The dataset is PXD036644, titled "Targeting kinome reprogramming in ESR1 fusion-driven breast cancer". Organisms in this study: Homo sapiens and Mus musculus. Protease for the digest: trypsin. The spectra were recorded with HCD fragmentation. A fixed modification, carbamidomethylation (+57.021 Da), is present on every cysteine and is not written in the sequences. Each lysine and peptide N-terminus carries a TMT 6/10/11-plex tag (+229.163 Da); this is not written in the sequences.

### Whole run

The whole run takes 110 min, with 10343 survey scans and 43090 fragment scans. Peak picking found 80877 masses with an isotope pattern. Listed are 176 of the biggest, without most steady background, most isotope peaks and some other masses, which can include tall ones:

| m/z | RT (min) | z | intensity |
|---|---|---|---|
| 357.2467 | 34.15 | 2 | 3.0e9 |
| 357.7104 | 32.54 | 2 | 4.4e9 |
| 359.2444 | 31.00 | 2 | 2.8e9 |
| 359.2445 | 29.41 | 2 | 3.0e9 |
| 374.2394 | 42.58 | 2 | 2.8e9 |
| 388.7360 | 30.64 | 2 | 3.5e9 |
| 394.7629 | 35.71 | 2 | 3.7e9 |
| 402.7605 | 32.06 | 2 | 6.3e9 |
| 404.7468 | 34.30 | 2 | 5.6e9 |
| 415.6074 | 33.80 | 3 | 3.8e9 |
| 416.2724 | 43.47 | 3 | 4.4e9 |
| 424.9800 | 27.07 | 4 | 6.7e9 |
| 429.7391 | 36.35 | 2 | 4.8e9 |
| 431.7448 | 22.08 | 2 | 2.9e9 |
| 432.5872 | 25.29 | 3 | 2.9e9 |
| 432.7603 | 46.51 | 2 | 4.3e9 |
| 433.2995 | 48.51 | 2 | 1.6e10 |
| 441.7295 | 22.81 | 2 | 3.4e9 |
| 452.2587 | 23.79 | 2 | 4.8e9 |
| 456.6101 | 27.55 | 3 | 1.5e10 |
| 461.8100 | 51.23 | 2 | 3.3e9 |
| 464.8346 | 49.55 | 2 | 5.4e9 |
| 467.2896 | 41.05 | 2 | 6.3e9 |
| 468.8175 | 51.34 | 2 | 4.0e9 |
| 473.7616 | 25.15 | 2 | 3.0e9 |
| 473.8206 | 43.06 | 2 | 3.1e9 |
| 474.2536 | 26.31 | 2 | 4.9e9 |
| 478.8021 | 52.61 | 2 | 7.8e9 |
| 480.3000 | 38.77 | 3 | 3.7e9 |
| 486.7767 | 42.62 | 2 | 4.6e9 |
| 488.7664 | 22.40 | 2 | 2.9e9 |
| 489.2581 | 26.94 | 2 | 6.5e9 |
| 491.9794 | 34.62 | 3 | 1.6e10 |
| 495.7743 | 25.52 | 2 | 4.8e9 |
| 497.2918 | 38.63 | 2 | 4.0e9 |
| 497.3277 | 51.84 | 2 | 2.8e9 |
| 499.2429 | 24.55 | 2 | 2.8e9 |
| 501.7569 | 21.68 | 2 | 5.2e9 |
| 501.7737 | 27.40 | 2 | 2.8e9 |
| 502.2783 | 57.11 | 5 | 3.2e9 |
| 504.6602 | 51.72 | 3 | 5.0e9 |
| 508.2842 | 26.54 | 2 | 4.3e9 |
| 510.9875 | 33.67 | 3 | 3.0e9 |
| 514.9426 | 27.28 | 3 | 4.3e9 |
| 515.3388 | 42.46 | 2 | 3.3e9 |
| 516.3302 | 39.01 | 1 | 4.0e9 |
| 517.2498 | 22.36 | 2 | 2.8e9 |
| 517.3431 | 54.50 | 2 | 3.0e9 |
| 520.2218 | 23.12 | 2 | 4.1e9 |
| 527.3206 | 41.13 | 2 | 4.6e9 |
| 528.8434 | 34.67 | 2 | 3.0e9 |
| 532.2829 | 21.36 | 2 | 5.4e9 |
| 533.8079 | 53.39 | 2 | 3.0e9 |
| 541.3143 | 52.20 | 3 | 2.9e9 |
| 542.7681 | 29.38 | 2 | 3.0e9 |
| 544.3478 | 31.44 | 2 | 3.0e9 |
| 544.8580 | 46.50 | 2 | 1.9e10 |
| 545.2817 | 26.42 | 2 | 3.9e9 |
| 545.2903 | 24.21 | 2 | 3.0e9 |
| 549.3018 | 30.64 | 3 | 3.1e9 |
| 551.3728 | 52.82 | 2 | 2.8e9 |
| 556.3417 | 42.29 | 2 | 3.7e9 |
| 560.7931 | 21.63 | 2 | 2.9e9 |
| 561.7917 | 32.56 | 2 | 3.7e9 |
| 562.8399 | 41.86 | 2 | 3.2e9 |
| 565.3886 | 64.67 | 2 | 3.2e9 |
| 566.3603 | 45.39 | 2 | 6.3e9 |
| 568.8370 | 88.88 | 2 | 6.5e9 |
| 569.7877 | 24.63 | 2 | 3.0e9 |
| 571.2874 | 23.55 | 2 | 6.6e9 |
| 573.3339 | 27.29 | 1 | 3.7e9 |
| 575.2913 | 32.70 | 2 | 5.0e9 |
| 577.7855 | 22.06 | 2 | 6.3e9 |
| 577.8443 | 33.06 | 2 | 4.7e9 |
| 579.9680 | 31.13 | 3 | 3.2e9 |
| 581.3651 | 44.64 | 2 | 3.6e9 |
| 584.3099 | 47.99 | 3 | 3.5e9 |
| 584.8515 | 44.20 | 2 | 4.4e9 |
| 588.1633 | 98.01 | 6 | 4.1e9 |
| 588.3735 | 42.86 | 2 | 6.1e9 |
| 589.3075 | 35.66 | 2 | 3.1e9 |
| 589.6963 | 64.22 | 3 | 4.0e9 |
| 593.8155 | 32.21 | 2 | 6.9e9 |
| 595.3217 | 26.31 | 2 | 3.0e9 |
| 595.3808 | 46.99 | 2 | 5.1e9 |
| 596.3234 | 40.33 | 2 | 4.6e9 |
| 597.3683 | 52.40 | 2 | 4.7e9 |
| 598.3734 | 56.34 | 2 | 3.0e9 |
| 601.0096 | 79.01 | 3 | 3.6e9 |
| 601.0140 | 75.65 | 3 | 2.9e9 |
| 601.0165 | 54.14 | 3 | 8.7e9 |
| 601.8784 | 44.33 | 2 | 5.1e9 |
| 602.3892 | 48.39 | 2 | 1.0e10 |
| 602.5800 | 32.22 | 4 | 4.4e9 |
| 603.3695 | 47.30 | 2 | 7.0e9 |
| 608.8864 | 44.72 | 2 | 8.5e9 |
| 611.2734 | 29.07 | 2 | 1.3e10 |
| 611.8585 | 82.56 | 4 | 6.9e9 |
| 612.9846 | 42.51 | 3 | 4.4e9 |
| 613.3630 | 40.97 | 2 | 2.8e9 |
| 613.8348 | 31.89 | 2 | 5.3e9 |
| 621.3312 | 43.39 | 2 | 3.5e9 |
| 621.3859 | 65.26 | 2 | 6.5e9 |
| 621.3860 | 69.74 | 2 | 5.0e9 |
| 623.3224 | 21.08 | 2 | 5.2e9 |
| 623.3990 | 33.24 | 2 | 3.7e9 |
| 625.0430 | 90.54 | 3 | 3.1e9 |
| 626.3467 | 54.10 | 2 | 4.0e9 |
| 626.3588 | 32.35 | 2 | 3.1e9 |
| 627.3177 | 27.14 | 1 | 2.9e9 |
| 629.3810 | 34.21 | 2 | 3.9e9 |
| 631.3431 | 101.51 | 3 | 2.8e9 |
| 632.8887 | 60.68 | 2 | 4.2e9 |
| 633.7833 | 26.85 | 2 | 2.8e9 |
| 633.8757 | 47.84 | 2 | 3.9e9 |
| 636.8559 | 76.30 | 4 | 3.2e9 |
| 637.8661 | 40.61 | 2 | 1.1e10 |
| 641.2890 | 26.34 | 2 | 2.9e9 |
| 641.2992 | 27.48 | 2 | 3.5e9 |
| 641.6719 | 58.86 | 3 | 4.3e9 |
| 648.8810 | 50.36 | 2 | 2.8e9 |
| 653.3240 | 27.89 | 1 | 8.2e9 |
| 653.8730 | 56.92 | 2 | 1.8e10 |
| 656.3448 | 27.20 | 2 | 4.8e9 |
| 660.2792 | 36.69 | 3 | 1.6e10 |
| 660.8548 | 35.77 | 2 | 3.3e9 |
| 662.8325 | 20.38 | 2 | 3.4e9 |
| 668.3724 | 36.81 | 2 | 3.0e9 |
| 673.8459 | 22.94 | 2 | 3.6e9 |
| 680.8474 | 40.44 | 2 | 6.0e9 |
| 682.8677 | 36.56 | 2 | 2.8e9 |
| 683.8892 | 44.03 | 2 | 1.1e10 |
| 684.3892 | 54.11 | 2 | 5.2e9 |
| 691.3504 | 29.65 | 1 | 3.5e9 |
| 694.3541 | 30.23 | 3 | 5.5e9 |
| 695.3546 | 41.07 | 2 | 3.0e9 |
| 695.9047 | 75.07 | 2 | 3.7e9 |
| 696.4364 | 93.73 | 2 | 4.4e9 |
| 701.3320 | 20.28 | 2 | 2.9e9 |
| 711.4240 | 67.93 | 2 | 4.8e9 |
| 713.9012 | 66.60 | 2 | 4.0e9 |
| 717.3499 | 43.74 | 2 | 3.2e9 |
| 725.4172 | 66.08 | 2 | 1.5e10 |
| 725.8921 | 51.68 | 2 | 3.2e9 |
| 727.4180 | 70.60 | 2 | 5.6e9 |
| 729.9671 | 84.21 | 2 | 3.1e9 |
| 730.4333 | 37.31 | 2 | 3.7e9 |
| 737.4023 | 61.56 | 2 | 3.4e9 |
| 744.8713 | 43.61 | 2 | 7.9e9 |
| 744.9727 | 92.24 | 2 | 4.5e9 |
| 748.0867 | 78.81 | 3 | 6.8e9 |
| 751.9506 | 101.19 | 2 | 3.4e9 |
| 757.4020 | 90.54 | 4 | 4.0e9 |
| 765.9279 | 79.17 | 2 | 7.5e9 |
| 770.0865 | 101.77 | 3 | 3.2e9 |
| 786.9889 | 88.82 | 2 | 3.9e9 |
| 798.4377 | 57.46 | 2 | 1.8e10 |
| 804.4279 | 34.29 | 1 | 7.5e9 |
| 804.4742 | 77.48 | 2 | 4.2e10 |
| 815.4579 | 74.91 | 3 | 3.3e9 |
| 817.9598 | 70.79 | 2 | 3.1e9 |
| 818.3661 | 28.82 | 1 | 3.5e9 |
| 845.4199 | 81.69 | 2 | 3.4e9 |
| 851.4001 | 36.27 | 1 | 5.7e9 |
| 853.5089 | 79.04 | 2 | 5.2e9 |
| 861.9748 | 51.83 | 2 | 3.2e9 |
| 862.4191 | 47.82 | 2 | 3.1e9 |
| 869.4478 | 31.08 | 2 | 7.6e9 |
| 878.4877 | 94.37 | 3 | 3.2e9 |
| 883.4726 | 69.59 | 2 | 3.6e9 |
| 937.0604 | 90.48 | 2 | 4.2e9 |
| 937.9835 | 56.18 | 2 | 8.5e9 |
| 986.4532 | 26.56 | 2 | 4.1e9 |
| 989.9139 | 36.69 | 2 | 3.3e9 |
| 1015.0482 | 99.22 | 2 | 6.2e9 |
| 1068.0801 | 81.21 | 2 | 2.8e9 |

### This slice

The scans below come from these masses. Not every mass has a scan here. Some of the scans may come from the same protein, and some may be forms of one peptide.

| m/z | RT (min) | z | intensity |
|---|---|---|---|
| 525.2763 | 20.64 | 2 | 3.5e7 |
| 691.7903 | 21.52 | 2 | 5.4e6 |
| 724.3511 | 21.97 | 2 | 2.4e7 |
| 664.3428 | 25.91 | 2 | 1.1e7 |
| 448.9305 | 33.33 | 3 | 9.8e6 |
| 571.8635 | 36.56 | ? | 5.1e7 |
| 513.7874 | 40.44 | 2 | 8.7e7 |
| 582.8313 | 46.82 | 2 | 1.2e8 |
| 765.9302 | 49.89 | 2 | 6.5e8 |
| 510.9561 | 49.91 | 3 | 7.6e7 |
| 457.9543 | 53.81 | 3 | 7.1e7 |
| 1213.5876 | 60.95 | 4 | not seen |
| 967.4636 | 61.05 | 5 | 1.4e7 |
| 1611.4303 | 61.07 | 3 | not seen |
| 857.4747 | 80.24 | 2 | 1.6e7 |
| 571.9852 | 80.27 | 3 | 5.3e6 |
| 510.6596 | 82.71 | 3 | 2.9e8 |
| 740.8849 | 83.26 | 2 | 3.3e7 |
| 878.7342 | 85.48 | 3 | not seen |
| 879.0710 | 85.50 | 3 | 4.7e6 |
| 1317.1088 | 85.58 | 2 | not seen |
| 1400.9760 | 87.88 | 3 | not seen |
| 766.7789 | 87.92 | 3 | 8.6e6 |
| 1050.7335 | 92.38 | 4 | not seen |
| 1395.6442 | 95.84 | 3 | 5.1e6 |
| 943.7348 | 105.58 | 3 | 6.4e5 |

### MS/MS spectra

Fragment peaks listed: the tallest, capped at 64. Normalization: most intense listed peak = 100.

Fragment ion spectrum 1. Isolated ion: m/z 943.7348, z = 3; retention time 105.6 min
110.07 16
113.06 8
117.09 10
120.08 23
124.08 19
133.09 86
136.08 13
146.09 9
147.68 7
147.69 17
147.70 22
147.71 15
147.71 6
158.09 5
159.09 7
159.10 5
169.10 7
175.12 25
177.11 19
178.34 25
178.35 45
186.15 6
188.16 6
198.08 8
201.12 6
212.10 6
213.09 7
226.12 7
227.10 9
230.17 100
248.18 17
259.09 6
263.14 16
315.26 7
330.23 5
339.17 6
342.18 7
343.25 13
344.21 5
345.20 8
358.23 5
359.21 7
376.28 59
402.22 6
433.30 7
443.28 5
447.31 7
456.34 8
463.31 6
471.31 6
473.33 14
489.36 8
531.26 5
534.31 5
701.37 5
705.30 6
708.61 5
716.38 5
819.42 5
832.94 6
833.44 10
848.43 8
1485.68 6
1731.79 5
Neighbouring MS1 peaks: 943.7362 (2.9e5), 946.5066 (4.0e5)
Matched peaks: none
Matches: unassigned

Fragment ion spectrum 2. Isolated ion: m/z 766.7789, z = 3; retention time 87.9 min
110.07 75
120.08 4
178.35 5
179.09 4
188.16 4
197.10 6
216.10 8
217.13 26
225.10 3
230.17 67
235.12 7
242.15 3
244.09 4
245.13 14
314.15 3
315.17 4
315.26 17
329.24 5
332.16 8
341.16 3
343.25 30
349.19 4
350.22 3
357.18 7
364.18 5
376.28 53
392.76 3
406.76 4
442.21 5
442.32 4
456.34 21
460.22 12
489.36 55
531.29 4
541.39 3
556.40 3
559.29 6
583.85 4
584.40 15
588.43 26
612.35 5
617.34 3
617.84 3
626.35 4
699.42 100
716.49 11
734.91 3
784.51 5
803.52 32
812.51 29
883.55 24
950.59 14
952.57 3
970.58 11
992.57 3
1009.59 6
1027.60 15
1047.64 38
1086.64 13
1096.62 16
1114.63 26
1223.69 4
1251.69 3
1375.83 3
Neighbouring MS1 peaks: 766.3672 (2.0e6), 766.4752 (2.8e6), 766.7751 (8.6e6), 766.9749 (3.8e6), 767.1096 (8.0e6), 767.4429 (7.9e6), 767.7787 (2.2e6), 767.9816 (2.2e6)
Matched peaks:
b(4): 699.42
immonium H: 110.07
tag ion: 230.17
y(2): 489.36
y(1): 376.28
y(7): 1047.64
y(5): 803.52
b(1): 343.25
b(5): 812.51
int PF-CO: 217.13
b(9): 1114.63
y(3): 588.43
b(6): 883.55
b(2): 456.34
a(1): 315.26
b(9)-H2O: 1096.62
b(8): 1027.60
b(3): 584.40
int PF: 245.13
y(6): 950.59
a(9): 1086.64
int PFSQ: 460.22
b(7): 970.58
y(4): 716.49
int SQ: 216.10
int PFS: 332.16
int HP: 235.12
int LQD: 357.18
b(8)-H2O: 1009.59
int PFSQV: 559.29
int SH-CO: 197.10
a(5): 784.51
int SQV: 315.17
a(10): 1223.69
y(8)-H2O 2+: 583.85
int QD: 244.09
immonium F: 120.08
b(10) 2+: 626.35
b(10): 1251.69
b(10)-H2O 2+ isotope: 617.84
b(7)-H2O: 952.57
int PFS-H2O: 314.15
b(10)-H2O 2+: 617.34
y(12)-H2O 2+: 734.91
a(3): 556.40
int LQ: 242.15
int SH: 225.10
Matches:
- ILQDIASGSHPFSQVLK (0.99)
Source protein: NADH-ubiquinone oxidoreductase 75 kDa subunit, mitochondrial (NDUFS1, P28331, Homo sapiens)

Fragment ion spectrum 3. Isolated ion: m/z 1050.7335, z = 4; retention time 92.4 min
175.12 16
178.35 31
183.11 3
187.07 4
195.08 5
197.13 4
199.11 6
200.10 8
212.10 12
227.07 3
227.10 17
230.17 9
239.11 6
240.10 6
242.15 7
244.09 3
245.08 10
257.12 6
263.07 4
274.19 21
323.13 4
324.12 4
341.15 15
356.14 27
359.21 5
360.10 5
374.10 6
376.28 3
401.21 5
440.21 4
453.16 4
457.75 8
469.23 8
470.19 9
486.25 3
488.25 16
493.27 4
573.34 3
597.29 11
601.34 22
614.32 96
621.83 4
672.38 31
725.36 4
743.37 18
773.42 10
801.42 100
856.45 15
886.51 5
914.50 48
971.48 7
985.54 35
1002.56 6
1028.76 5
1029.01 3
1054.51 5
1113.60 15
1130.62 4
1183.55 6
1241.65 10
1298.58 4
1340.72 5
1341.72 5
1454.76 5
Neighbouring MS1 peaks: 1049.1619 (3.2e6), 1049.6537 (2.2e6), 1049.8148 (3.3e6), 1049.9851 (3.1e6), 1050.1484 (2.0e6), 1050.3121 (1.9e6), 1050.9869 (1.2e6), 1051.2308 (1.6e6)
Matched peaks:
b(5): 801.42
y(5): 614.32
b(6): 914.50
b(7): 985.54
b(4): 672.38
int PEE: 356.14
b(3): 601.34
y(2): 274.19
y(6): 743.37
int PE: 227.10
y(1): 175.12
b(2): 488.25
y(7): 856.45
int NPE: 341.15
b(8): 1113.60
int NP: 212.10
y(5)-NH3: 597.29
b(9): 1241.65
int ED: 245.08
a(5): 773.42
int NPEE: 470.19
tag ion: 230.17
int AQ: 200.10
int PEEI: 469.23
y(8): 971.48
int IQ: 242.15
int PE-CO: 199.11
y(10)-CH4SO: 1183.55
int QQ: 257.12
b(11): 1454.76
a(6): 886.51
b(10) isotope: 1341.72
y(9)-CH4SO: 1054.51
b(10): 1340.72
b(1): 359.21
int DED: 360.10
int GE: 187.07
int M(+15.99)D: 263.07
y(6)-H2O: 725.36
int VNPE: 440.21
y(11)-CH4SO: 1298.58
int NPE-H2O: 323.13
int NE: 244.09
a(3): 573.34
int ED-H2O: 227.07
Matches:
- EELAELAQQVNPEEIQLGEDEDEDEM(+15.99)DLEPNEVR (0.99)
Source protein: Pre-mRNA-splicing factor SYF1 (XAB2, Q9HCS7, Homo sapiens)

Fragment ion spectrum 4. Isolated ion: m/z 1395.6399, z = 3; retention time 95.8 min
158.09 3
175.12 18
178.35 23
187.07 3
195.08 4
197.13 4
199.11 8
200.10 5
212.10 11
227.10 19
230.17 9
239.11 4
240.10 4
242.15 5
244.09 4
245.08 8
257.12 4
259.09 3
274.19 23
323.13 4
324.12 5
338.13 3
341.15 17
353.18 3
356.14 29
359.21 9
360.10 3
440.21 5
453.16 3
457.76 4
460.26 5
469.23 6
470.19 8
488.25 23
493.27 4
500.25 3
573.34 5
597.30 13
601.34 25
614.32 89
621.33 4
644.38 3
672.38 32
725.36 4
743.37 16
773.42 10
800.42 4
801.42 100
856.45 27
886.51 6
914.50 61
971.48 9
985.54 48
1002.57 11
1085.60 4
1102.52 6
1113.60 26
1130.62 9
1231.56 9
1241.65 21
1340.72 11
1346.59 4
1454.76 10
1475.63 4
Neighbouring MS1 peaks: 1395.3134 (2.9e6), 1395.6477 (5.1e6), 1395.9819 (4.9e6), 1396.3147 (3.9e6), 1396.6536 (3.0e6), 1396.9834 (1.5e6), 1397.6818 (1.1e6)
Matched peaks:
b(5): 801.42
y(5): 614.32
b(6): 914.50
b(7): 985.54
b(4): 672.38
int PEE: 356.14
y(7): 856.45
b(8): 1113.60
b(3): 601.34
b(2): 488.25
y(2): 274.19
b(9): 1241.65
int PE: 227.10
y(1): 175.12
int NPE: 341.15
y(6): 743.37
y(5)-NH3: 597.30
b(10): 1340.72
int NP: 212.10
a(5): 773.42
b(11): 1454.76
b(1): 359.21
y(8): 971.48
tag ion: 230.17
y(10): 1231.56
int PE-CO: 199.11
int NPEE: 470.19
int ED: 245.08
a(6): 886.51
y(9): 1102.52
int PEEI: 469.23
int VNPE: 440.21
a(3): 573.34
int IQ: 242.15
a(2): 460.26
int AQ: 200.10
y(11): 1346.59
int QQ: 257.12
int NPE-H2O: 323.13
y(6)-H2O: 725.36
y(12): 1475.63
a(8): 1085.60
int NE: 244.09
int DED: 360.10
y(4)-NH3: 500.25
int EE: 259.09
int GE: 187.07
a(4): 644.38
int PEE-H2O: 338.13
y(1)-NH3: 158.09
Matches:
- EELAELAQQVNPEEIQLGEDEDEDEMDLEPNEVR isolated at M+1 (0.90)
- EELAELAQQVNPEEIQ(+0.98)LGEDEDEDEMDLEPNEVR (0.05)
Source protein: Pre-mRNA-splicing factor SYF1 (XAB2, Q9HCS7, Homo sapiens)

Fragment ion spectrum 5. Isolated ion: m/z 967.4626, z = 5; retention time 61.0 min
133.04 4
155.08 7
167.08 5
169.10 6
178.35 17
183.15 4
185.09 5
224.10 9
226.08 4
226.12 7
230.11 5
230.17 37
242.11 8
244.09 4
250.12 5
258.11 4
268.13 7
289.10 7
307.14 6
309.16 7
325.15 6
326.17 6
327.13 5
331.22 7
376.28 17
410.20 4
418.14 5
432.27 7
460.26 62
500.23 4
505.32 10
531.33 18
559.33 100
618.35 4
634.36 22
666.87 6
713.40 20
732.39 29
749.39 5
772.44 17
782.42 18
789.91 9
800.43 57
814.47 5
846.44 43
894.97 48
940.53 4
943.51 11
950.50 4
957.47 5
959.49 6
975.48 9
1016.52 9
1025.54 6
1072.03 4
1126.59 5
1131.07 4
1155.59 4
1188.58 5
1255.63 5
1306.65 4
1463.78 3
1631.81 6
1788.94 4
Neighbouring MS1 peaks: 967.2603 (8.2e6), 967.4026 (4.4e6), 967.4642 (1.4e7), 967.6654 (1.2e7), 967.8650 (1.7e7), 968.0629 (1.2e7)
Matched peaks:
b(3): 559.33
b(2): 460.26
b(6): 800.43
y(11) 2+: 894.97
y(5): 846.44
tag ion: 230.17
y(8) 2+: 732.39
y(3): 634.36
b(5): 713.40
a(3): 531.33
b(6)-H2O: 782.42
y(1): 376.28
a(6): 772.44
int PLDMKE: 943.51
y(2): 505.32
y(13) 2+: 1016.52
y(9) 2+: 789.91
y(6): 975.48
int PGS-H2O: 224.10
int PGS: 242.11
int PAG: 226.12
int PG: 155.08
int CQ: 289.10
b(1): 331.22
a(2): 432.27
int EVP: 326.17
y(12) 2+: 959.49
b(9): 1025.54
y(7) 2+: 666.87
int PA: 169.10
int CQE: 418.14
int PLDMK: 814.47
b(11): 1255.63
int SP-H2O: 167.08
b(10): 1126.59
int SP: 185.09
y(16) 2+: 1188.58
y(6)-H2O: 957.47
int TQ: 230.11
y(4): 749.39
int NE-H2O: 226.08
int MKE: 618.35
int PSTVD: 500.23
y(15) 2+: 1131.07
y(14)-NH3 2+: 1072.03
int PGSPA: 410.20
immonium C(cam): 133.04
y(11): 1788.94
int NE: 244.09
int QE: 258.11
y(8): 1463.78
Matches:
- TEVPGSPAGTEGNCQEATGPSTVDTQNEPLDMKEPDEEK isolated at M+1 (0.85)
- TEVPGSPAGTEGN(+0.98)CQEATGPSTVDTQNEPLDMKEPDEEK (0.10)
Source protein: Leucine-rich repeat flightless-interacting protein 1 (LRRFIP1, Q32MZ4, Homo sapiens)

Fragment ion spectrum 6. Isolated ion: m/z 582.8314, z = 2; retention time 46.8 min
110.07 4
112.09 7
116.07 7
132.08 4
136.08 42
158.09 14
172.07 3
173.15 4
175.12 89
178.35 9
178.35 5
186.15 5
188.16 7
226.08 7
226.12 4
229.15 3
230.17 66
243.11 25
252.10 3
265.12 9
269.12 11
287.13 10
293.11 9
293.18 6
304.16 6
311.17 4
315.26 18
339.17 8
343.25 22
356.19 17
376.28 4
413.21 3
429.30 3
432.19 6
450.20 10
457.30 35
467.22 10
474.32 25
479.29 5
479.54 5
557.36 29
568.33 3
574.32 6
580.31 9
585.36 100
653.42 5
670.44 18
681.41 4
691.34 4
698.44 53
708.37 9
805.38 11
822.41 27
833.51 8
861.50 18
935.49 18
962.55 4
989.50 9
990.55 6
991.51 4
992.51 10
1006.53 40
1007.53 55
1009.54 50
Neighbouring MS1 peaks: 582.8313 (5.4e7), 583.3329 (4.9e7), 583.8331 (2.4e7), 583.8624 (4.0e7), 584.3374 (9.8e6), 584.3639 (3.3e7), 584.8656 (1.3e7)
Matched peaks:
b(3): 585.36
y(1): 175.12
tag ion: 230.17
b(4): 698.44
immonium Y: 136.08
b(2): 457.30
a(3): 557.36
y(6): 822.41
int NQ: 243.11
b(1): 343.25
b(5): 861.50
a(4): 670.44
a(1): 315.26
int NQL: 356.19
y(1)-NH3: 158.09
y(6)-NH3: 805.38
y(2)-NH3: 287.13
y(3): 467.22
y(3)-NH3: 450.20
int YE: 293.11
y(4): 580.31
int YE-CO: 265.12
y(5): 708.37
a(5): 833.51
immonium R-NH3: 112.09
b(6): 990.55
y(2): 304.16
p-NH3 2+: 574.32
b(4)-NH3: 681.41
a(6): 962.55
y(5)-NH3: 691.34
b(3)-NH3: 568.33
a(2): 429.30
Matches:
- LNQLYER (0.99)
Source protein: Pre-mRNA-splicing factor SYF1 (XAB2, Q9HCS7, Homo sapiens)

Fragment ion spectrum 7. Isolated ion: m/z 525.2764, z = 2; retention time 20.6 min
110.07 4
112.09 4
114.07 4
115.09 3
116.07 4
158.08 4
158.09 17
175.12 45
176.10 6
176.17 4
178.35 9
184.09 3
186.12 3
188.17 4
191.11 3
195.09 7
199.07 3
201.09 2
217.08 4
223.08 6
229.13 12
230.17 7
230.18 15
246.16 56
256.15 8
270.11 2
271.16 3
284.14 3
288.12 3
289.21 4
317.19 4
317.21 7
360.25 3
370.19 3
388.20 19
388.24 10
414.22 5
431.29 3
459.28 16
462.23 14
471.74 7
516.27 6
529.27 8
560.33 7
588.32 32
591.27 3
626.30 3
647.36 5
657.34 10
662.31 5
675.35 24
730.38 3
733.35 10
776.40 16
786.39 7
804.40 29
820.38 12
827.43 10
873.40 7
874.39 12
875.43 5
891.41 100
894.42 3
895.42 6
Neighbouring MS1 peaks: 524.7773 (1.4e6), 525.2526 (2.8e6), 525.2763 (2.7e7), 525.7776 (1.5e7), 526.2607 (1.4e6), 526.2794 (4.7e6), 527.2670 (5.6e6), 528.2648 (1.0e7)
Matched peaks:
y(2): 246.16
y(1): 175.12
b(4): 588.32
b(6): 804.40
b(5): 675.35
y(1)-NH3: 158.09
b(3): 459.28
a(6): 776.40
y(4): 462.23
y(2)-NH3: 229.13
b(5)-H2O: 657.34
y(7): 733.35
b(2): 388.24
tag ion: 230.17
b(1): 317.21
a(4): 560.33
b(6)-H2O: 786.39
p-H2O 2+: 516.27
a(5): 647.36
y(6): 662.31
b(7): 875.43
int ES: 217.08
immonium R-NH3: 112.09
a(1): 289.21
a(2): 360.25
a(3): 431.29
int AES: 288.12
y(5): 591.27
int ES-H2O: 199.07
int AE: 201.09
int AES-H2O: 270.11
Matches:
- SAAESEAR (0.90)
Source protein: Calpain-9 (CAPN9, O14815, Homo sapiens) (or a close relative)

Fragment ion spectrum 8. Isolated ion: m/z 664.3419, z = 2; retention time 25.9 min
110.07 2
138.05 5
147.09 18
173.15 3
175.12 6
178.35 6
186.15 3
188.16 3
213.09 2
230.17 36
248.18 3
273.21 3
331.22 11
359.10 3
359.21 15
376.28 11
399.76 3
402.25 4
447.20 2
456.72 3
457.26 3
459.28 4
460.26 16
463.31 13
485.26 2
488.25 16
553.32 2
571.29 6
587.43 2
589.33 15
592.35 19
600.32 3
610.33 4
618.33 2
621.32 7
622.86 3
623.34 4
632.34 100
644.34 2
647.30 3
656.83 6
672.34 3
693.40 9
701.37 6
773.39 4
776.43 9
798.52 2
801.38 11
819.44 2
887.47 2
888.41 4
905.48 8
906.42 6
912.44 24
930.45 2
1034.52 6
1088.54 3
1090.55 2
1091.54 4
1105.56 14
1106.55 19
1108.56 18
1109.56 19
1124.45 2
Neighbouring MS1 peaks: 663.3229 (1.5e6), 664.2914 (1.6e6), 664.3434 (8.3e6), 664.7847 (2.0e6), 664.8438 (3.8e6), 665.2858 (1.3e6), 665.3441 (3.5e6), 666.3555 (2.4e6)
Matched peaks:
p-CH4SO 2+: 632.34
tag ion: 230.17
y(3): 592.35
a(2): 460.26
b(2): 488.25
b(1): 359.21
y(2): 463.31
a(1): 331.22
b(5)-CH4SO: 801.38
y(1): 376.28
y(5)-CH4SO: 776.43
y(4): 693.40
y(6)-CH4SO: 905.48
b(3)-CH4SO: 571.29
b(6)-CH4SO: 888.41
b(4)-CH4SO: 672.34
Matches:
- EEM(+15.99)TESK (0.99)
Source protein: U2 snRNP-associated SURP motif-containing protein (U2SURP, O15042, Homo sapiens)

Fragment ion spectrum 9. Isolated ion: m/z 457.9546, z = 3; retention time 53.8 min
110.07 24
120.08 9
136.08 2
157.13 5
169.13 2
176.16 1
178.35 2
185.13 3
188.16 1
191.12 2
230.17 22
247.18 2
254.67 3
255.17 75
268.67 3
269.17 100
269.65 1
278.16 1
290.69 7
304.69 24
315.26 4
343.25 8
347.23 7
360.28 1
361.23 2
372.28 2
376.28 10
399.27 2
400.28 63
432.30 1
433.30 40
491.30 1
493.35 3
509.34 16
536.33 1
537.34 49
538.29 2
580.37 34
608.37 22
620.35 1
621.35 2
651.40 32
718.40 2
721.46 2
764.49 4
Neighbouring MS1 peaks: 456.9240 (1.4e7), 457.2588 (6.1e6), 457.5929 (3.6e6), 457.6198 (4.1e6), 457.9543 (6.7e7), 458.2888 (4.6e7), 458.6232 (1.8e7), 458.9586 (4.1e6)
Matched peaks:
b(3) 2+: 269.17
b(2): 400.28
b(3): 537.34
y(2): 433.30
y(3): 580.37
y(4): 651.40
immonium H: 110.07
b(4) 2+: 304.69
b(4): 608.37
tag ion: 230.17
a(3): 509.34
y(1): 376.28
immonium F: 120.08
b(1): 343.25
int AI-CO: 157.13
a(1): 315.26
y(5): 764.49
int AI: 185.13
a(2): 372.28
b(5) 2+: 361.23
b(5): 721.46
Matches:
- LGHAIAFGK (0.99)
Source protein: Lanosterol 14-alpha demethylase (CYP51A1, Q16850, Homo sapiens)

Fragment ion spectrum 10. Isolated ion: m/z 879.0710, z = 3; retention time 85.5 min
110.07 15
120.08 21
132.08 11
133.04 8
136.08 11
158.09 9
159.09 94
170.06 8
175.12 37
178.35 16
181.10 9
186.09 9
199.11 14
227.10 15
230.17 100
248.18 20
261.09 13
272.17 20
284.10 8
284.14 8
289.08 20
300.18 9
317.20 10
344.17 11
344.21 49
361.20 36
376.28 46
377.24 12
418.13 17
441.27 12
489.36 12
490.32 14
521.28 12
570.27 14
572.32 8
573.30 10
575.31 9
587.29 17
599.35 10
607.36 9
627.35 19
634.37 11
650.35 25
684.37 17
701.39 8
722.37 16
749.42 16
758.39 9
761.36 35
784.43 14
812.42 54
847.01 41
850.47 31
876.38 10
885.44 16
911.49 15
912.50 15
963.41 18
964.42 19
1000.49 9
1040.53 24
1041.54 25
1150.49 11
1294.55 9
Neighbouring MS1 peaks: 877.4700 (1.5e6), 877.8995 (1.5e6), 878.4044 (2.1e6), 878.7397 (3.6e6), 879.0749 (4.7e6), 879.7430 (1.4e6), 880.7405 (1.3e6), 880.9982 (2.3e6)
Matched peaks:
tag ion: 230.17
immonium W: 159.09
b(5): 812.42
b(1): 344.21
y(1): 175.12
y(2): 361.20
y(6): 761.36
b(7) isotope: 1041.54
b(7): 1040.53
y(8) isotope: 964.42
b(3): 627.35
y(8): 963.41
y(4): 587.29
b(4): 684.37
b(6) isotope: 912.50
b(6): 911.49
y(4)-NH3: 570.27
a(5): 784.43
b(2): 441.27
y(2)-NH3: 344.17
a(3): 599.35
y(7): 876.38
y(1)-NH3: 158.09
Matches:
- NPWGQVEWNGSWSDSSPEWR isolated at M+2 (0.90)
- NPWGQVEWN(+0.98)GSWSDSSPEWR isolated at M+1 (0.10)
Source protein: Calpain-9 (CAPN9, O14815, Homo sapiens)

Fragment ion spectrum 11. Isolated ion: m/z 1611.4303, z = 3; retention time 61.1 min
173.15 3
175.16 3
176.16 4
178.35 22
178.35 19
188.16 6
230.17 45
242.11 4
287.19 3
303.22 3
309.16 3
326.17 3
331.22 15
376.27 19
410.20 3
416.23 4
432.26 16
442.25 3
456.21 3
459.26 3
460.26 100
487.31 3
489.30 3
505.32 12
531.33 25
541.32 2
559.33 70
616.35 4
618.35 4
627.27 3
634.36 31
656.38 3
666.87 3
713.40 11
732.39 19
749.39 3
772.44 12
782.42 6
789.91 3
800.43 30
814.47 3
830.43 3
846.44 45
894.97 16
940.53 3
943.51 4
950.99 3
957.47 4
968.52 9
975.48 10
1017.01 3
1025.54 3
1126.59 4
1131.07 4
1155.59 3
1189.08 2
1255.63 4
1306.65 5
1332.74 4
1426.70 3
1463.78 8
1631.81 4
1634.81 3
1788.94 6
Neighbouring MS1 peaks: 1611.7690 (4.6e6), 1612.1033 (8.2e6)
Matched peaks:
b(2): 460.26
b(3): 559.33
y(5): 846.44
tag ion: 230.17
y(3): 634.36
b(6): 800.43
a(3): 531.33
y(8) 2+: 732.39
y(1): 376.27
y(11) 2+: 894.97
a(2): 432.26
b(1): 331.22
a(6): 772.44
y(2): 505.32
b(5): 713.40
y(6): 975.48
b(8): 968.52
y(8): 1463.78
b(6)-H2O: 782.42
y(11): 1788.94
y(3)-H2O: 616.35
y(7): 1332.74
int PGS: 242.11
b(10): 1126.59
y(6)-H2O: 957.47
b(11): 1255.63
int PLDMKE: 943.51
y(15) 2+: 1131.07
int MKE: 618.35
y(9) 2+: 789.91
b(4): 656.38
a(1): 303.22
b(2)-H2O: 442.25
b(9): 1025.54
int PGSPA: 410.20
b(13): 1426.70
y(4): 749.39
int PLDMK: 814.47
int EVP: 326.17
int MK: 489.30
y(2)-H2O: 487.31
y(7) 2+: 666.87
int PAGTE: 456.21
a(8): 940.53
b(3)-H2O: 541.32
Matches:
- TEVPGSPAGTEGNCQEATGPSTVDTQNEPLDMKEPDEEK (0.99)
Source protein: Leucine-rich repeat flightless-interacting protein 1 (LRRFIP1, Q32MZ4, Homo sapiens)

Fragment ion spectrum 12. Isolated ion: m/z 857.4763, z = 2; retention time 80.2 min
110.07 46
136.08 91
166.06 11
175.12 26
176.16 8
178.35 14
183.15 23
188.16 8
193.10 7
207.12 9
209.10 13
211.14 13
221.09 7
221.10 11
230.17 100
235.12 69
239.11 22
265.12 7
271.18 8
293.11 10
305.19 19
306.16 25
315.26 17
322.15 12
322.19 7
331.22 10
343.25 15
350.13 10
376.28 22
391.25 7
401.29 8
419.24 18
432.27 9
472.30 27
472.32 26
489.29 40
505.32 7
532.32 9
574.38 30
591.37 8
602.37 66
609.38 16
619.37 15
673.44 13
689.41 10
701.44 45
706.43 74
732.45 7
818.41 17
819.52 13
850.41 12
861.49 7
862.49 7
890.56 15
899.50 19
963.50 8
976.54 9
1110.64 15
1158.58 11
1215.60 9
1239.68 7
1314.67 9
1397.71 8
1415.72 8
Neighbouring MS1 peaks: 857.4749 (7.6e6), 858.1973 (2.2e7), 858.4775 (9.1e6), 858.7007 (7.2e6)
Matched peaks:
tag ion: 230.17
immonium Y: 136.08
b(2): 472.30
y(1): 376.28
a(1): 315.26
b(3): 619.37
b(1): 343.25
a(3): 591.37
b(4): 732.45
b(5) isotope: 862.49
b(5): 861.49
y(2): 505.32
Matches:
- IEFLENAYEK (0.85)
Source protein: Lanosterol 14-alpha demethylase (CYP51A1, Q16850, Homo sapiens)

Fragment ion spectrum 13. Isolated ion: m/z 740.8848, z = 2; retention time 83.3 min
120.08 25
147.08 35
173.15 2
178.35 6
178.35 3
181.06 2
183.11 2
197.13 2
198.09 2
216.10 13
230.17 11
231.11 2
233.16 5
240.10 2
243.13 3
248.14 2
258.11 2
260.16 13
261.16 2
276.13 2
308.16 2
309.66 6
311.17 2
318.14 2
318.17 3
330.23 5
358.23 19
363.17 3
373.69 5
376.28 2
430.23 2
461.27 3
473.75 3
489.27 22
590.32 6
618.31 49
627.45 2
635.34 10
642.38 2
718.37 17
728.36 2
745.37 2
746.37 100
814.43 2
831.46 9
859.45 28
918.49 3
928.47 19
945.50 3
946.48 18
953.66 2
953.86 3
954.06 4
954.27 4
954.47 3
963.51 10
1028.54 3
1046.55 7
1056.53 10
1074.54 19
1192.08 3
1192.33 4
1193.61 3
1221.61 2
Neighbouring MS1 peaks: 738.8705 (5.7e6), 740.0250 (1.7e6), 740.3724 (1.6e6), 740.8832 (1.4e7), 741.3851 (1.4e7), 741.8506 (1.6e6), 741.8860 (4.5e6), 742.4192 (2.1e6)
Matched peaks:
b(4): 746.37
b(3): 618.31
y(1): 147.08
b(5): 859.45
immonium F: 120.08
b(2): 489.27
b(1): 358.23
b(6)-H2O: 928.47
b(7): 1074.54
b(6): 946.48
y(6)-NH3: 718.37
y(2): 260.16
int SQ: 216.10
tag ion: 230.17
b(7)-H2O: 1056.53
a(5): 831.46
a(7): 1046.55
a(3): 590.32
a(1): 330.23
int FL-CO: 233.16
a(8): 1193.61
y(2)-NH3: 243.13
int SQF: 363.17
a(6): 918.49
a(2): 461.27
b(8): 1221.61
int QF-CO: 248.14
b(4)-H2O: 728.36
int EQ-H2O: 240.10
int SQ-H2O: 198.09
int FL: 261.16
int QF: 276.13
int EQ: 258.11
Matches:
- QMEQISQFLQ (0.99)
Source protein: Transgelin-2 (TAGLN2, P37802, Homo sapiens)

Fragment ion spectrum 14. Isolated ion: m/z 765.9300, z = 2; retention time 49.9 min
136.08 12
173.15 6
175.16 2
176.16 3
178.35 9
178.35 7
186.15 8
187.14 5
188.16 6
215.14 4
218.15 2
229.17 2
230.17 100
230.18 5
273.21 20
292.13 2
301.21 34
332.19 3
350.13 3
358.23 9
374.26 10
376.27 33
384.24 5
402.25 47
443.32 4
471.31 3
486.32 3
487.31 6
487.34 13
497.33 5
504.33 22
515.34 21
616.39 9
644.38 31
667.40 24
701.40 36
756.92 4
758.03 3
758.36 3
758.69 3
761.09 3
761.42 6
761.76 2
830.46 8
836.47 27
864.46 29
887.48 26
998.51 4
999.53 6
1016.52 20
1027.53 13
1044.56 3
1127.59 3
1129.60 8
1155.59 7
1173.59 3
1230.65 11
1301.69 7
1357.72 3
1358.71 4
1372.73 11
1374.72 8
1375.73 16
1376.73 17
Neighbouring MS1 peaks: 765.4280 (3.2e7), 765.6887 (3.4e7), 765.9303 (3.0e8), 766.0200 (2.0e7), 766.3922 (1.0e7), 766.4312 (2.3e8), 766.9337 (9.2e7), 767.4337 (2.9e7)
Matched peaks:
tag ion: 230.17
b(2): 402.25
b(5): 701.40
b(1): 301.21
y(1): 376.27
b(4): 644.38
b(6): 864.46
a(6): 836.47
y(5): 887.48
y(3): 667.40
y(2): 504.33
b(3): 515.34
y(6): 1016.52
a(1): 273.21
a(3): 487.34
b(7): 1027.53
immonium Y: 136.08
y(8): 1230.65
a(2): 374.26
a(4): 616.39
y(7): 1129.60
y(4): 830.46
b(8): 1155.59
a(7): 999.53
y(2)-NH3: 487.31
b(2)-H2O: 384.24
b(3)-H2O: 497.33
int TI-CO: 187.14
y(6)-H2O: 998.51
int TI: 215.14
p-H2O 2+: 756.92
a(8): 1127.59
y(2)-H2O: 486.32
int EGY: 350.13
int YQ: 292.13
Matches:
- ATIEGYYQK (0.99)
Source protein: Phosphoacetylglucosamine mutase (PGM3, O95394, Homo sapiens)

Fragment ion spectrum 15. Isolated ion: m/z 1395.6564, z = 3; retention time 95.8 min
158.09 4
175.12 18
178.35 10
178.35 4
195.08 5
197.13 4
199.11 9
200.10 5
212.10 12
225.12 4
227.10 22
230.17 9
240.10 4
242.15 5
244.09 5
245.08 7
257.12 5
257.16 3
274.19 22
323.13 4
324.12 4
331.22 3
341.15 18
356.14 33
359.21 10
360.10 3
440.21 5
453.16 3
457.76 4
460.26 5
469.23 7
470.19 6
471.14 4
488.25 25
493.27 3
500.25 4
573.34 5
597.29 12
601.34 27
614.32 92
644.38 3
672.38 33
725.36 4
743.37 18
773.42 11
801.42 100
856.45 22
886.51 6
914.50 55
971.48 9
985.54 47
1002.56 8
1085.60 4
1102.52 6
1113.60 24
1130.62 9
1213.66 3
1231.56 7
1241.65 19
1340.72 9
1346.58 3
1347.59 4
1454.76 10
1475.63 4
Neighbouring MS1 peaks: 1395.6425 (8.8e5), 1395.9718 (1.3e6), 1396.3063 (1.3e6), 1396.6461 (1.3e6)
Matched peaks:
b(5): 801.42
y(5): 614.32
b(6): 914.50
b(7): 985.54
b(4): 672.38
int PEE: 356.14
b(3): 601.34
b(2): 488.25
b(8): 1113.60
int PE: 227.10
y(7): 856.45
y(2): 274.19
b(9): 1241.65
y(1): 175.12
int NPE: 341.15
y(6): 743.37
int NP: 212.10
y(5)-NH3: 597.29
a(5): 773.42
b(11): 1454.76
b(1): 359.21
int PE-CO: 199.11
tag ion: 230.17
b(10): 1340.72
y(8): 971.48
y(10): 1231.56
int ED: 245.08
int PEEI: 469.23
int NPEE: 470.19
y(9): 1102.52
a(6): 886.51
int IQ: 242.15
int AQ: 200.10
a(3): 573.34
a(2): 460.26
int QQ: 257.12
int NE: 244.09
int VNPE: 440.21
int NPE-H2O: 323.13
a(8): 1085.60
y(1)-NH3: 158.09
y(6)-H2O: 725.36
y(4)-NH3: 500.25
y(11) isotope: 1347.59
y(12): 1475.63
y(2)-NH3: 257.16
a(1): 331.22
int DED: 360.10
a(4): 644.38
a(9): 1213.66
y(11): 1346.58
Matches:
- EELAELAQQVNPEEIQLGEDEDEDEMDLEPNEVR isolated at M+1 (0.85)
Source protein: Pre-mRNA-splicing factor SYF1 (XAB2, Q9HCS7, Homo sapiens)

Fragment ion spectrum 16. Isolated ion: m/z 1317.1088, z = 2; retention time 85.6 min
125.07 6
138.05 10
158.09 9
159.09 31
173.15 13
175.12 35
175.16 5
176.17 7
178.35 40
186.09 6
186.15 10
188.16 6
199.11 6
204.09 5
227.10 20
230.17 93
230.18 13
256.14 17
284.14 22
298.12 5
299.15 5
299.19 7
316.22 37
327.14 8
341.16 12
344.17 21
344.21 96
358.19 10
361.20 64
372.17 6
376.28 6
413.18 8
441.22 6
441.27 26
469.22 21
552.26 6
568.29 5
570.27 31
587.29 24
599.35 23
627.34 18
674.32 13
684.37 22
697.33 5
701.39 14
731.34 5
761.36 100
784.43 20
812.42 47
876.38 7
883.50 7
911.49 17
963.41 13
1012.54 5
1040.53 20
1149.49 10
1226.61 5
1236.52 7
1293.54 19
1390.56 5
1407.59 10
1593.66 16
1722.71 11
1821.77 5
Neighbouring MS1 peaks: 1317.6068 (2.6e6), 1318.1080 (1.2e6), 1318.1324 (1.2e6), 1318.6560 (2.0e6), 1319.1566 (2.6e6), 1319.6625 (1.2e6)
Matched peaks:
y(6): 761.36
b(1): 344.21
tag ion: 230.17
y(2): 361.20
b(5): 812.42
a(1): 316.22
y(1): 175.12
immonium W: 159.09
y(4)-NH3: 570.27
b(2): 441.27
y(4): 587.29
a(3): 599.35
int PW: 284.14
b(4): 684.37
y(2)-NH3: 344.17
int PWGQ: 469.22
a(5): 784.43
b(7): 1040.53
int PE: 227.10
y(11): 1293.54
b(3): 627.34
int PW-CO: 256.14
b(6): 911.49
y(13): 1593.66
y(8): 963.41
y(5): 674.32
int PWG: 341.16
y(14): 1722.71
y(12): 1407.59
y(9): 1149.49
y(1)-NH3: 158.09
int PEW: 413.18
y(10): 1236.52
y(7): 876.38
a(6): 883.50
int WGQ: 372.17
int PE-CO: 199.11
int GQ: 186.09
y(12)-NH3: 1390.56
int PWGQV: 568.29
int PWGQVE: 697.33
a(7): 1012.54
y(15): 1821.77
b(8): 1226.61
Matches:
- NPWGQVEWNGSWSDSSPEWR (0.90)
Source protein: Calpain-9 (CAPN9, O14815, Homo sapiens)

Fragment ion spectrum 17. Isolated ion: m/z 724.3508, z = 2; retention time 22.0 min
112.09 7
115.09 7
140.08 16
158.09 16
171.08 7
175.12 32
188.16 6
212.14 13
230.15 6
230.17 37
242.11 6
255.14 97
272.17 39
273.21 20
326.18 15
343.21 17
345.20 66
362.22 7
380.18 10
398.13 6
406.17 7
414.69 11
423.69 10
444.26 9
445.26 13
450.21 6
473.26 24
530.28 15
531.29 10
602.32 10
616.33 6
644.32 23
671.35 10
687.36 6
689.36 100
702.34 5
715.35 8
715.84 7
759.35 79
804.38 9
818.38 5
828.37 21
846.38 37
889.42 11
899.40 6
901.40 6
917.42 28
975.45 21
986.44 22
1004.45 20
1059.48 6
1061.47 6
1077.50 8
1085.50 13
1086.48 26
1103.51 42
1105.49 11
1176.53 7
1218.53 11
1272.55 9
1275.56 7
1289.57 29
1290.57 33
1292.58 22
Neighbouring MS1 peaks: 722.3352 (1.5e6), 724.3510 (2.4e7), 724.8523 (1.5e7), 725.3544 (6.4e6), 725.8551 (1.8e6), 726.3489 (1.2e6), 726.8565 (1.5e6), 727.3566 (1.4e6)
Matched peaks:
y(7): 689.36
y(2)-NH3: 255.14
b(5): 759.35
b(1): 345.20
y(11): 1103.51
y(2): 272.17
tag ion: 230.17
b(6): 846.38
y(1): 175.12
b(7): 917.42
y(11)-NH3: 1086.48
b(2): 473.26
b(4): 644.32
b(8)-H2O: 986.44
b(6)-H2O: 828.37
y(10): 975.45
b(8): 1004.45
y(3): 343.21
y(1)-NH3: 158.09
y(3)-NH3: 326.18
b(3): 530.28
a(2): 445.26
y(11)-H2O: 1085.50
a(7): 889.42
b(9): 1105.49
y(6): 602.32
y(7)-H2O: 671.35
y(5): 531.29
y(4): 444.26
y(8): 804.38
a(9): 1077.50
p-H2O 2+: 715.35
immonium R-NH3: 112.09
p-NH3 2+: 715.84
b(10): 1176.53
a(4): 616.33
y(9)-NH3: 901.40
b(7)-H2O: 899.40
a(6): 818.38
Matches:
- DQGNDSASTAPR (0.99)
Source protein: Oxidation resistance protein 1 (Oxr1, Q4KMM3, Mus musculus)

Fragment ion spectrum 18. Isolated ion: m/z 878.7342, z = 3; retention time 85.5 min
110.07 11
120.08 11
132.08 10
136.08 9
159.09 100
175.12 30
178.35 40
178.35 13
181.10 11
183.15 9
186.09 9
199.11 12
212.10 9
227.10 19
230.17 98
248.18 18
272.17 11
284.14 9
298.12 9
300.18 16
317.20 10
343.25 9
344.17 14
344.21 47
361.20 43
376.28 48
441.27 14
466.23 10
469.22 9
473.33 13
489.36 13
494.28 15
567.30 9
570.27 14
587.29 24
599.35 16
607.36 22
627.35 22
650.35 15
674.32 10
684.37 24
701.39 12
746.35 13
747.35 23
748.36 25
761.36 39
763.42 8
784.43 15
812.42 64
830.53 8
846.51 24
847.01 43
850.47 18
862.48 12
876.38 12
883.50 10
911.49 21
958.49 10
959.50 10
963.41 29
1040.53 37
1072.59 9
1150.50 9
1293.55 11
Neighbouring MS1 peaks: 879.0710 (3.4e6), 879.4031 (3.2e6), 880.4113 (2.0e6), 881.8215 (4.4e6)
Against scan 16, the neutral mass is about 0.98 Da heavier. The peaks in common include that scan's y(1), y(2), y(4), y(5), y(6), y(7), y(8) and y(11).
Matched peaks:
immonium W: 159.09
tag ion: 230.17
b(5): 812.42
b(1): 344.21
y(2): 361.20
y(6): 761.36
b(7): 1040.53
y(1): 175.12
y(8): 963.41
y(4): 587.29
b(4): 684.37
b(3): 627.35
b(6): 911.49
int PE: 227.10
a(3): 599.35
a(5): 784.43
b(2): 441.27
y(4)-NH3: 570.27
y(2)-NH3: 344.17
int PE-CO: 199.11
y(7): 876.38
y(11): 1293.55
y(5): 674.32
a(6): 883.50
int PWGQ: 469.22
int GQ: 186.09
int PW: 284.14
Matches:
- NPWGQVEWN(+0.98)GSWSDSSPEWR (0.60)
- NPWGQVEWNGSWSDSSPEWR isolated at M+1 (0.30)
Source protein: Calpain-9 (CAPN9, O14815, Homo sapiens)

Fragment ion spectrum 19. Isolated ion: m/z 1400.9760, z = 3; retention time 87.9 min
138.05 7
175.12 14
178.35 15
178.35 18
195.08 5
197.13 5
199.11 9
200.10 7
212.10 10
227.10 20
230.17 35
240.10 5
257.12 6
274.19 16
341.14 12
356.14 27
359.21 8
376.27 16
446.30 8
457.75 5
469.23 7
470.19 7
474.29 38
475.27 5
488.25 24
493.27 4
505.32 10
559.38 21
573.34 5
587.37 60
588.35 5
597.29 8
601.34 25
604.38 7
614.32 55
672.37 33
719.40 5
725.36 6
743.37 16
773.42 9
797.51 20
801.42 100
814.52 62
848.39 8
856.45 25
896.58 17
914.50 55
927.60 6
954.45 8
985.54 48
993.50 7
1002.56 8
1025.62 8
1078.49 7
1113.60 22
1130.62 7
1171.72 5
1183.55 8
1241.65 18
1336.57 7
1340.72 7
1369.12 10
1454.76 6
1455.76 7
Matched peaks:
b(5): 801.42
y(5): 614.32
b(6): 914.50
b(7): 985.54
tag ion: 230.17
b(4): 672.37
int PEE: 356.14
y(7): 856.45
b(3): 601.34
b(2): 488.25
b(8): 1113.60
int PE: 227.10
b(9): 1241.65
y(2): 274.19
y(6): 743.37
y(1): 175.12
int NPE: 341.14
int NP: 212.10
a(5): 773.42
int PE-CO: 199.11
y(10)-CH4SO: 1183.55
y(5)-NH3: 597.29
b(1): 359.21
y(8)-NH3: 954.45
int NPEE: 470.19
b(10): 1340.72
b(11) isotope: 1455.76
int AQ: 200.10
int PEEI: 469.23
b(11): 1454.76
int QQ: 257.12
y(6)-H2O: 725.36
a(3): 573.34
Matches:
- EELAELAQQVNPEEIQLGEDEDEDEM(+15.99)DLEPNEVR isolated at M+1 (0.75)
- EELAELAQQVNP(+15.99)EEIQLGEDEDEDEMDLEPNEVR isolated at M+1 (0.10)
Source protein: Pre-mRNA-splicing factor SYF1 (XAB2, Q9HCS7, Homo sapiens)

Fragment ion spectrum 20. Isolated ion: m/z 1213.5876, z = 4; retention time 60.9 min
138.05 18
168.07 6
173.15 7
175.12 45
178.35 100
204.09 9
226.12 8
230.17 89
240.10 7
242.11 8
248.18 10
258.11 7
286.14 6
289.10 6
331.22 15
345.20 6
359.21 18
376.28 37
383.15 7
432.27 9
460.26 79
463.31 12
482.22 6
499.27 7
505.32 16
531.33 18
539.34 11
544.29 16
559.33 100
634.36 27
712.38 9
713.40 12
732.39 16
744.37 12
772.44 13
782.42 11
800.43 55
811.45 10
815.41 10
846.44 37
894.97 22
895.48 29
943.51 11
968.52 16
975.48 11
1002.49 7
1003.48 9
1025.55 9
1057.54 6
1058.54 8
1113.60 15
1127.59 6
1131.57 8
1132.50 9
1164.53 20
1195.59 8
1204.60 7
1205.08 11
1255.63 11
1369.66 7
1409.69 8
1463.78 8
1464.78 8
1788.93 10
Matched peaks:
b(3): 559.33
tag ion: 230.17
b(2): 460.26
b(6): 800.43
y(5): 846.44
y(1): 376.28
y(11) 2+ isotope: 895.48
y(3): 634.36
y(11) 2+: 894.97
a(3): 531.33
y(2): 505.32
y(8) 2+: 732.39
b(8): 968.52
b(1): 331.22
a(6): 772.44
b(5): 713.40
int PLDMKE: 943.51
y(6): 975.48
b(6)-H2O: 782.42
b(11): 1255.63
y(11): 1788.93
a(2): 432.27
b(9): 1025.55
int PGS: 242.11
y(8) isotope: 1464.78
y(8): 1463.78
int PAG: 226.12
y(23) 3+: 1002.49
int QE: 258.11
int QE-H2O: 240.10
int CQ: 289.10
Matches:
- TEVPGSPAGTEGNCQEATGP(+15.99)STVDTQNEPLDMKEPDEEK isolated at M+3 (0.90)
Source protein: Leucine-rich repeat flightless-interacting protein 1 (LRRFIP1, Q32MZ4, Homo sapiens)

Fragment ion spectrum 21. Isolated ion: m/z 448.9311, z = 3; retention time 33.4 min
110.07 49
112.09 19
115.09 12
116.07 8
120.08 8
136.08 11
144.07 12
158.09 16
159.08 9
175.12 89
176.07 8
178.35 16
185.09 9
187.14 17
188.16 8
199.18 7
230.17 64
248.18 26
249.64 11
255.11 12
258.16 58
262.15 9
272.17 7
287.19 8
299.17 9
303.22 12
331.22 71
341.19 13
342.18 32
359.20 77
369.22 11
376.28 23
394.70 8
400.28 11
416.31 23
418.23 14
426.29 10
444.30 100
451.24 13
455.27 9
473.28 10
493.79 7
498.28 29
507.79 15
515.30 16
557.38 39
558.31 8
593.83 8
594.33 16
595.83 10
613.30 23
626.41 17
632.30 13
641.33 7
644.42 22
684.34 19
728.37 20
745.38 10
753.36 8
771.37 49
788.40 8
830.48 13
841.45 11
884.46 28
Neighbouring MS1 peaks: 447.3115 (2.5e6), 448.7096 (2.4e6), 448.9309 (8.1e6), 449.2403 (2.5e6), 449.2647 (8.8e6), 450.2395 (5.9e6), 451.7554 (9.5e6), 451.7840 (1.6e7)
Matched peaks:
b(2): 444.30
y(1): 175.12
y(3): 359.20
b(1): 331.22
tag ion: 230.17
y(4) 2+: 258.16
y(7)-NH3: 771.37
b(3): 557.38
y(3)-NH3: 342.18
y(4)-NH3: 498.28
y(8)-NH3: 884.46
y(5)-NH3: 613.30
a(2): 416.31
b(4): 644.42
y(6)-NH3: 684.34
immonium R-NH3: 112.09
b(4)-H2O: 626.41
y(1)-NH3: 158.09
y(4): 515.30
y(9) 2+: 507.79
y(8) 2+: 451.24
y(3)-H2O: 341.19
b(6): 830.48
a(1): 303.22
y(4)-NH3 2+: 249.64
b(2)-H2O: 426.29
int SA: 159.08
y(2): 262.15
int PS: 185.09
y(7) 2+: 394.70
y(7): 788.40
b(7) 2+: 493.79
Matches:
- TILSADRPSR (0.99)
Source protein: Mediator of RNA polymerase II transcription subunit 1 (MED1, Q15648, Homo sapiens)

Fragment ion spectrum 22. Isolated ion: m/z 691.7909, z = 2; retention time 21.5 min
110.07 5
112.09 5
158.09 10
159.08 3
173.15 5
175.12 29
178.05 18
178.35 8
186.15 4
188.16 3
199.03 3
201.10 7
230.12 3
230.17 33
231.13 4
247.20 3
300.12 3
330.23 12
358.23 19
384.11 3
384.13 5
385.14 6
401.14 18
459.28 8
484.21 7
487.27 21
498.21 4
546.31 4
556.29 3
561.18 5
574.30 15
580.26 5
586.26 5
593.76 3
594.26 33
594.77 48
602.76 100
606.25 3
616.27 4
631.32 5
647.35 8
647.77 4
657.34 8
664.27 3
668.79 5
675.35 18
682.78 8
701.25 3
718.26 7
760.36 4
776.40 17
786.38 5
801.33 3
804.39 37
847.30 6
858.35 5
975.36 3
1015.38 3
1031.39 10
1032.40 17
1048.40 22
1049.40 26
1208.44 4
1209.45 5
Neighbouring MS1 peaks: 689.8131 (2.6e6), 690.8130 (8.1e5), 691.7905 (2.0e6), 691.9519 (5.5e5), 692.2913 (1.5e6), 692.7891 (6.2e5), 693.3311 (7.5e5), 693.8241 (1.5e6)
Matched peaks: none
Matches: unknown

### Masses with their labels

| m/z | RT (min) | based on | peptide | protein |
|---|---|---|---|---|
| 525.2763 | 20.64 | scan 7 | SAAESEAR | CAPN9 (or a close relative) |
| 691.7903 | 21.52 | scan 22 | unassigned | - |
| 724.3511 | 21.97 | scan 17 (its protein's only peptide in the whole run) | DQGNDSASTAPR | Oxr1 (rests on one peptide) |
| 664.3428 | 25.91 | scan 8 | EEM(+15.99)TESK | U2SURP |
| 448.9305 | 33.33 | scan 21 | TILSADRPSR | MED1 |
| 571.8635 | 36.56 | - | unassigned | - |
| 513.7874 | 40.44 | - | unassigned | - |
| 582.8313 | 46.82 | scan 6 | LNQLYER | XAB2 |
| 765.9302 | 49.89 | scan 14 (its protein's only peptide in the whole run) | ATIEGYYQK | PGM3 (rests on one peptide) |
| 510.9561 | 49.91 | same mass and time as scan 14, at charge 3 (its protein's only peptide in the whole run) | ATIEGYYQK | PGM3 (rests on one peptide) |
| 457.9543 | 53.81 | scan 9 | LGHAIAFGK | CYP51A1 |
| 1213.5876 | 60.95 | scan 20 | TEVPGSPAGTEGNCQEATGP(+15.99)STVDTQNEPLDMKEPDEEK isolated at M+3 | LRRFIP1 |
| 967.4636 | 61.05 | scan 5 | TEVPGSPAGTEGNCQEATGPSTVDTQNEPLDMKEPDEEK isolated at M+1 | LRRFIP1 |
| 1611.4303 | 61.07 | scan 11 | TEVPGSPAGTEGNCQEATGPSTVDTQNEPLDMKEPDEEK | LRRFIP1 |
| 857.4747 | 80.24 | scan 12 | IEFLENAYEK | CYP51A1 |
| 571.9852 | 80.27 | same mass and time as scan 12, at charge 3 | IEFLENAYEK | CYP51A1 |
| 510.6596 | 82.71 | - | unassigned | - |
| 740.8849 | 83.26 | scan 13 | QMEQISQFLQ | TAGLN2 |
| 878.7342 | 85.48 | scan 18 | NPWGQVEWN(+0.98)GSWSDSSPEWR (uncertain) | CAPN9 |
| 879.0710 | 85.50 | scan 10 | NPWGQVEWNGSWSDSSPEWR isolated at M+2 | CAPN9 |
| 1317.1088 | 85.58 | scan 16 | NPWGQVEWNGSWSDSSPEWR | CAPN9 |
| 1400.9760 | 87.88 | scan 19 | EELAELAQQVNPEEIQLGEDEDEDEM(+15.99)DLEPNEVR isolated at M+1 (site uncertain) | XAB2 |
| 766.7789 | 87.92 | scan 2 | ILQDIASGSHPFSQVLK | NDUFS1 |
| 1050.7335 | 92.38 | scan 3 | EELAELAQQVNPEEIQLGEDEDEDEM(+15.99)DLEPNEVR | XAB2 |
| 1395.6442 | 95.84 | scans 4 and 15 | EELAELAQQVNPEEIQLGEDEDEDEMDLEPNEVR isolated at M+1 | XAB2 |
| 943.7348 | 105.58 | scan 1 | unassigned | - |

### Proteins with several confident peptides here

- Scans 3, 4, 6, 15 and 19: 2 peptides of Pre-mRNA-splicing factor SYF1 (XAB2, Q9HCS7, Homo sapiens). These scans cover residues 53-59 and 805-838 of its 855 residues.
- Scans 7, 10, 16 and 18: 2 peptides of Calpain-9 (CAPN9, O14815, Homo sapiens). These scans cover residues 238-245 and 278-297 of its 690 residues. 1 of the peptides could also come from a close relative.
- Scans 9 and 12: 2 peptides of Lanosterol 14-alpha demethylase (CYP51A1, Q16850, Homo sapiens). These scans cover residues 77-85 and 88-97 of its 509 residues.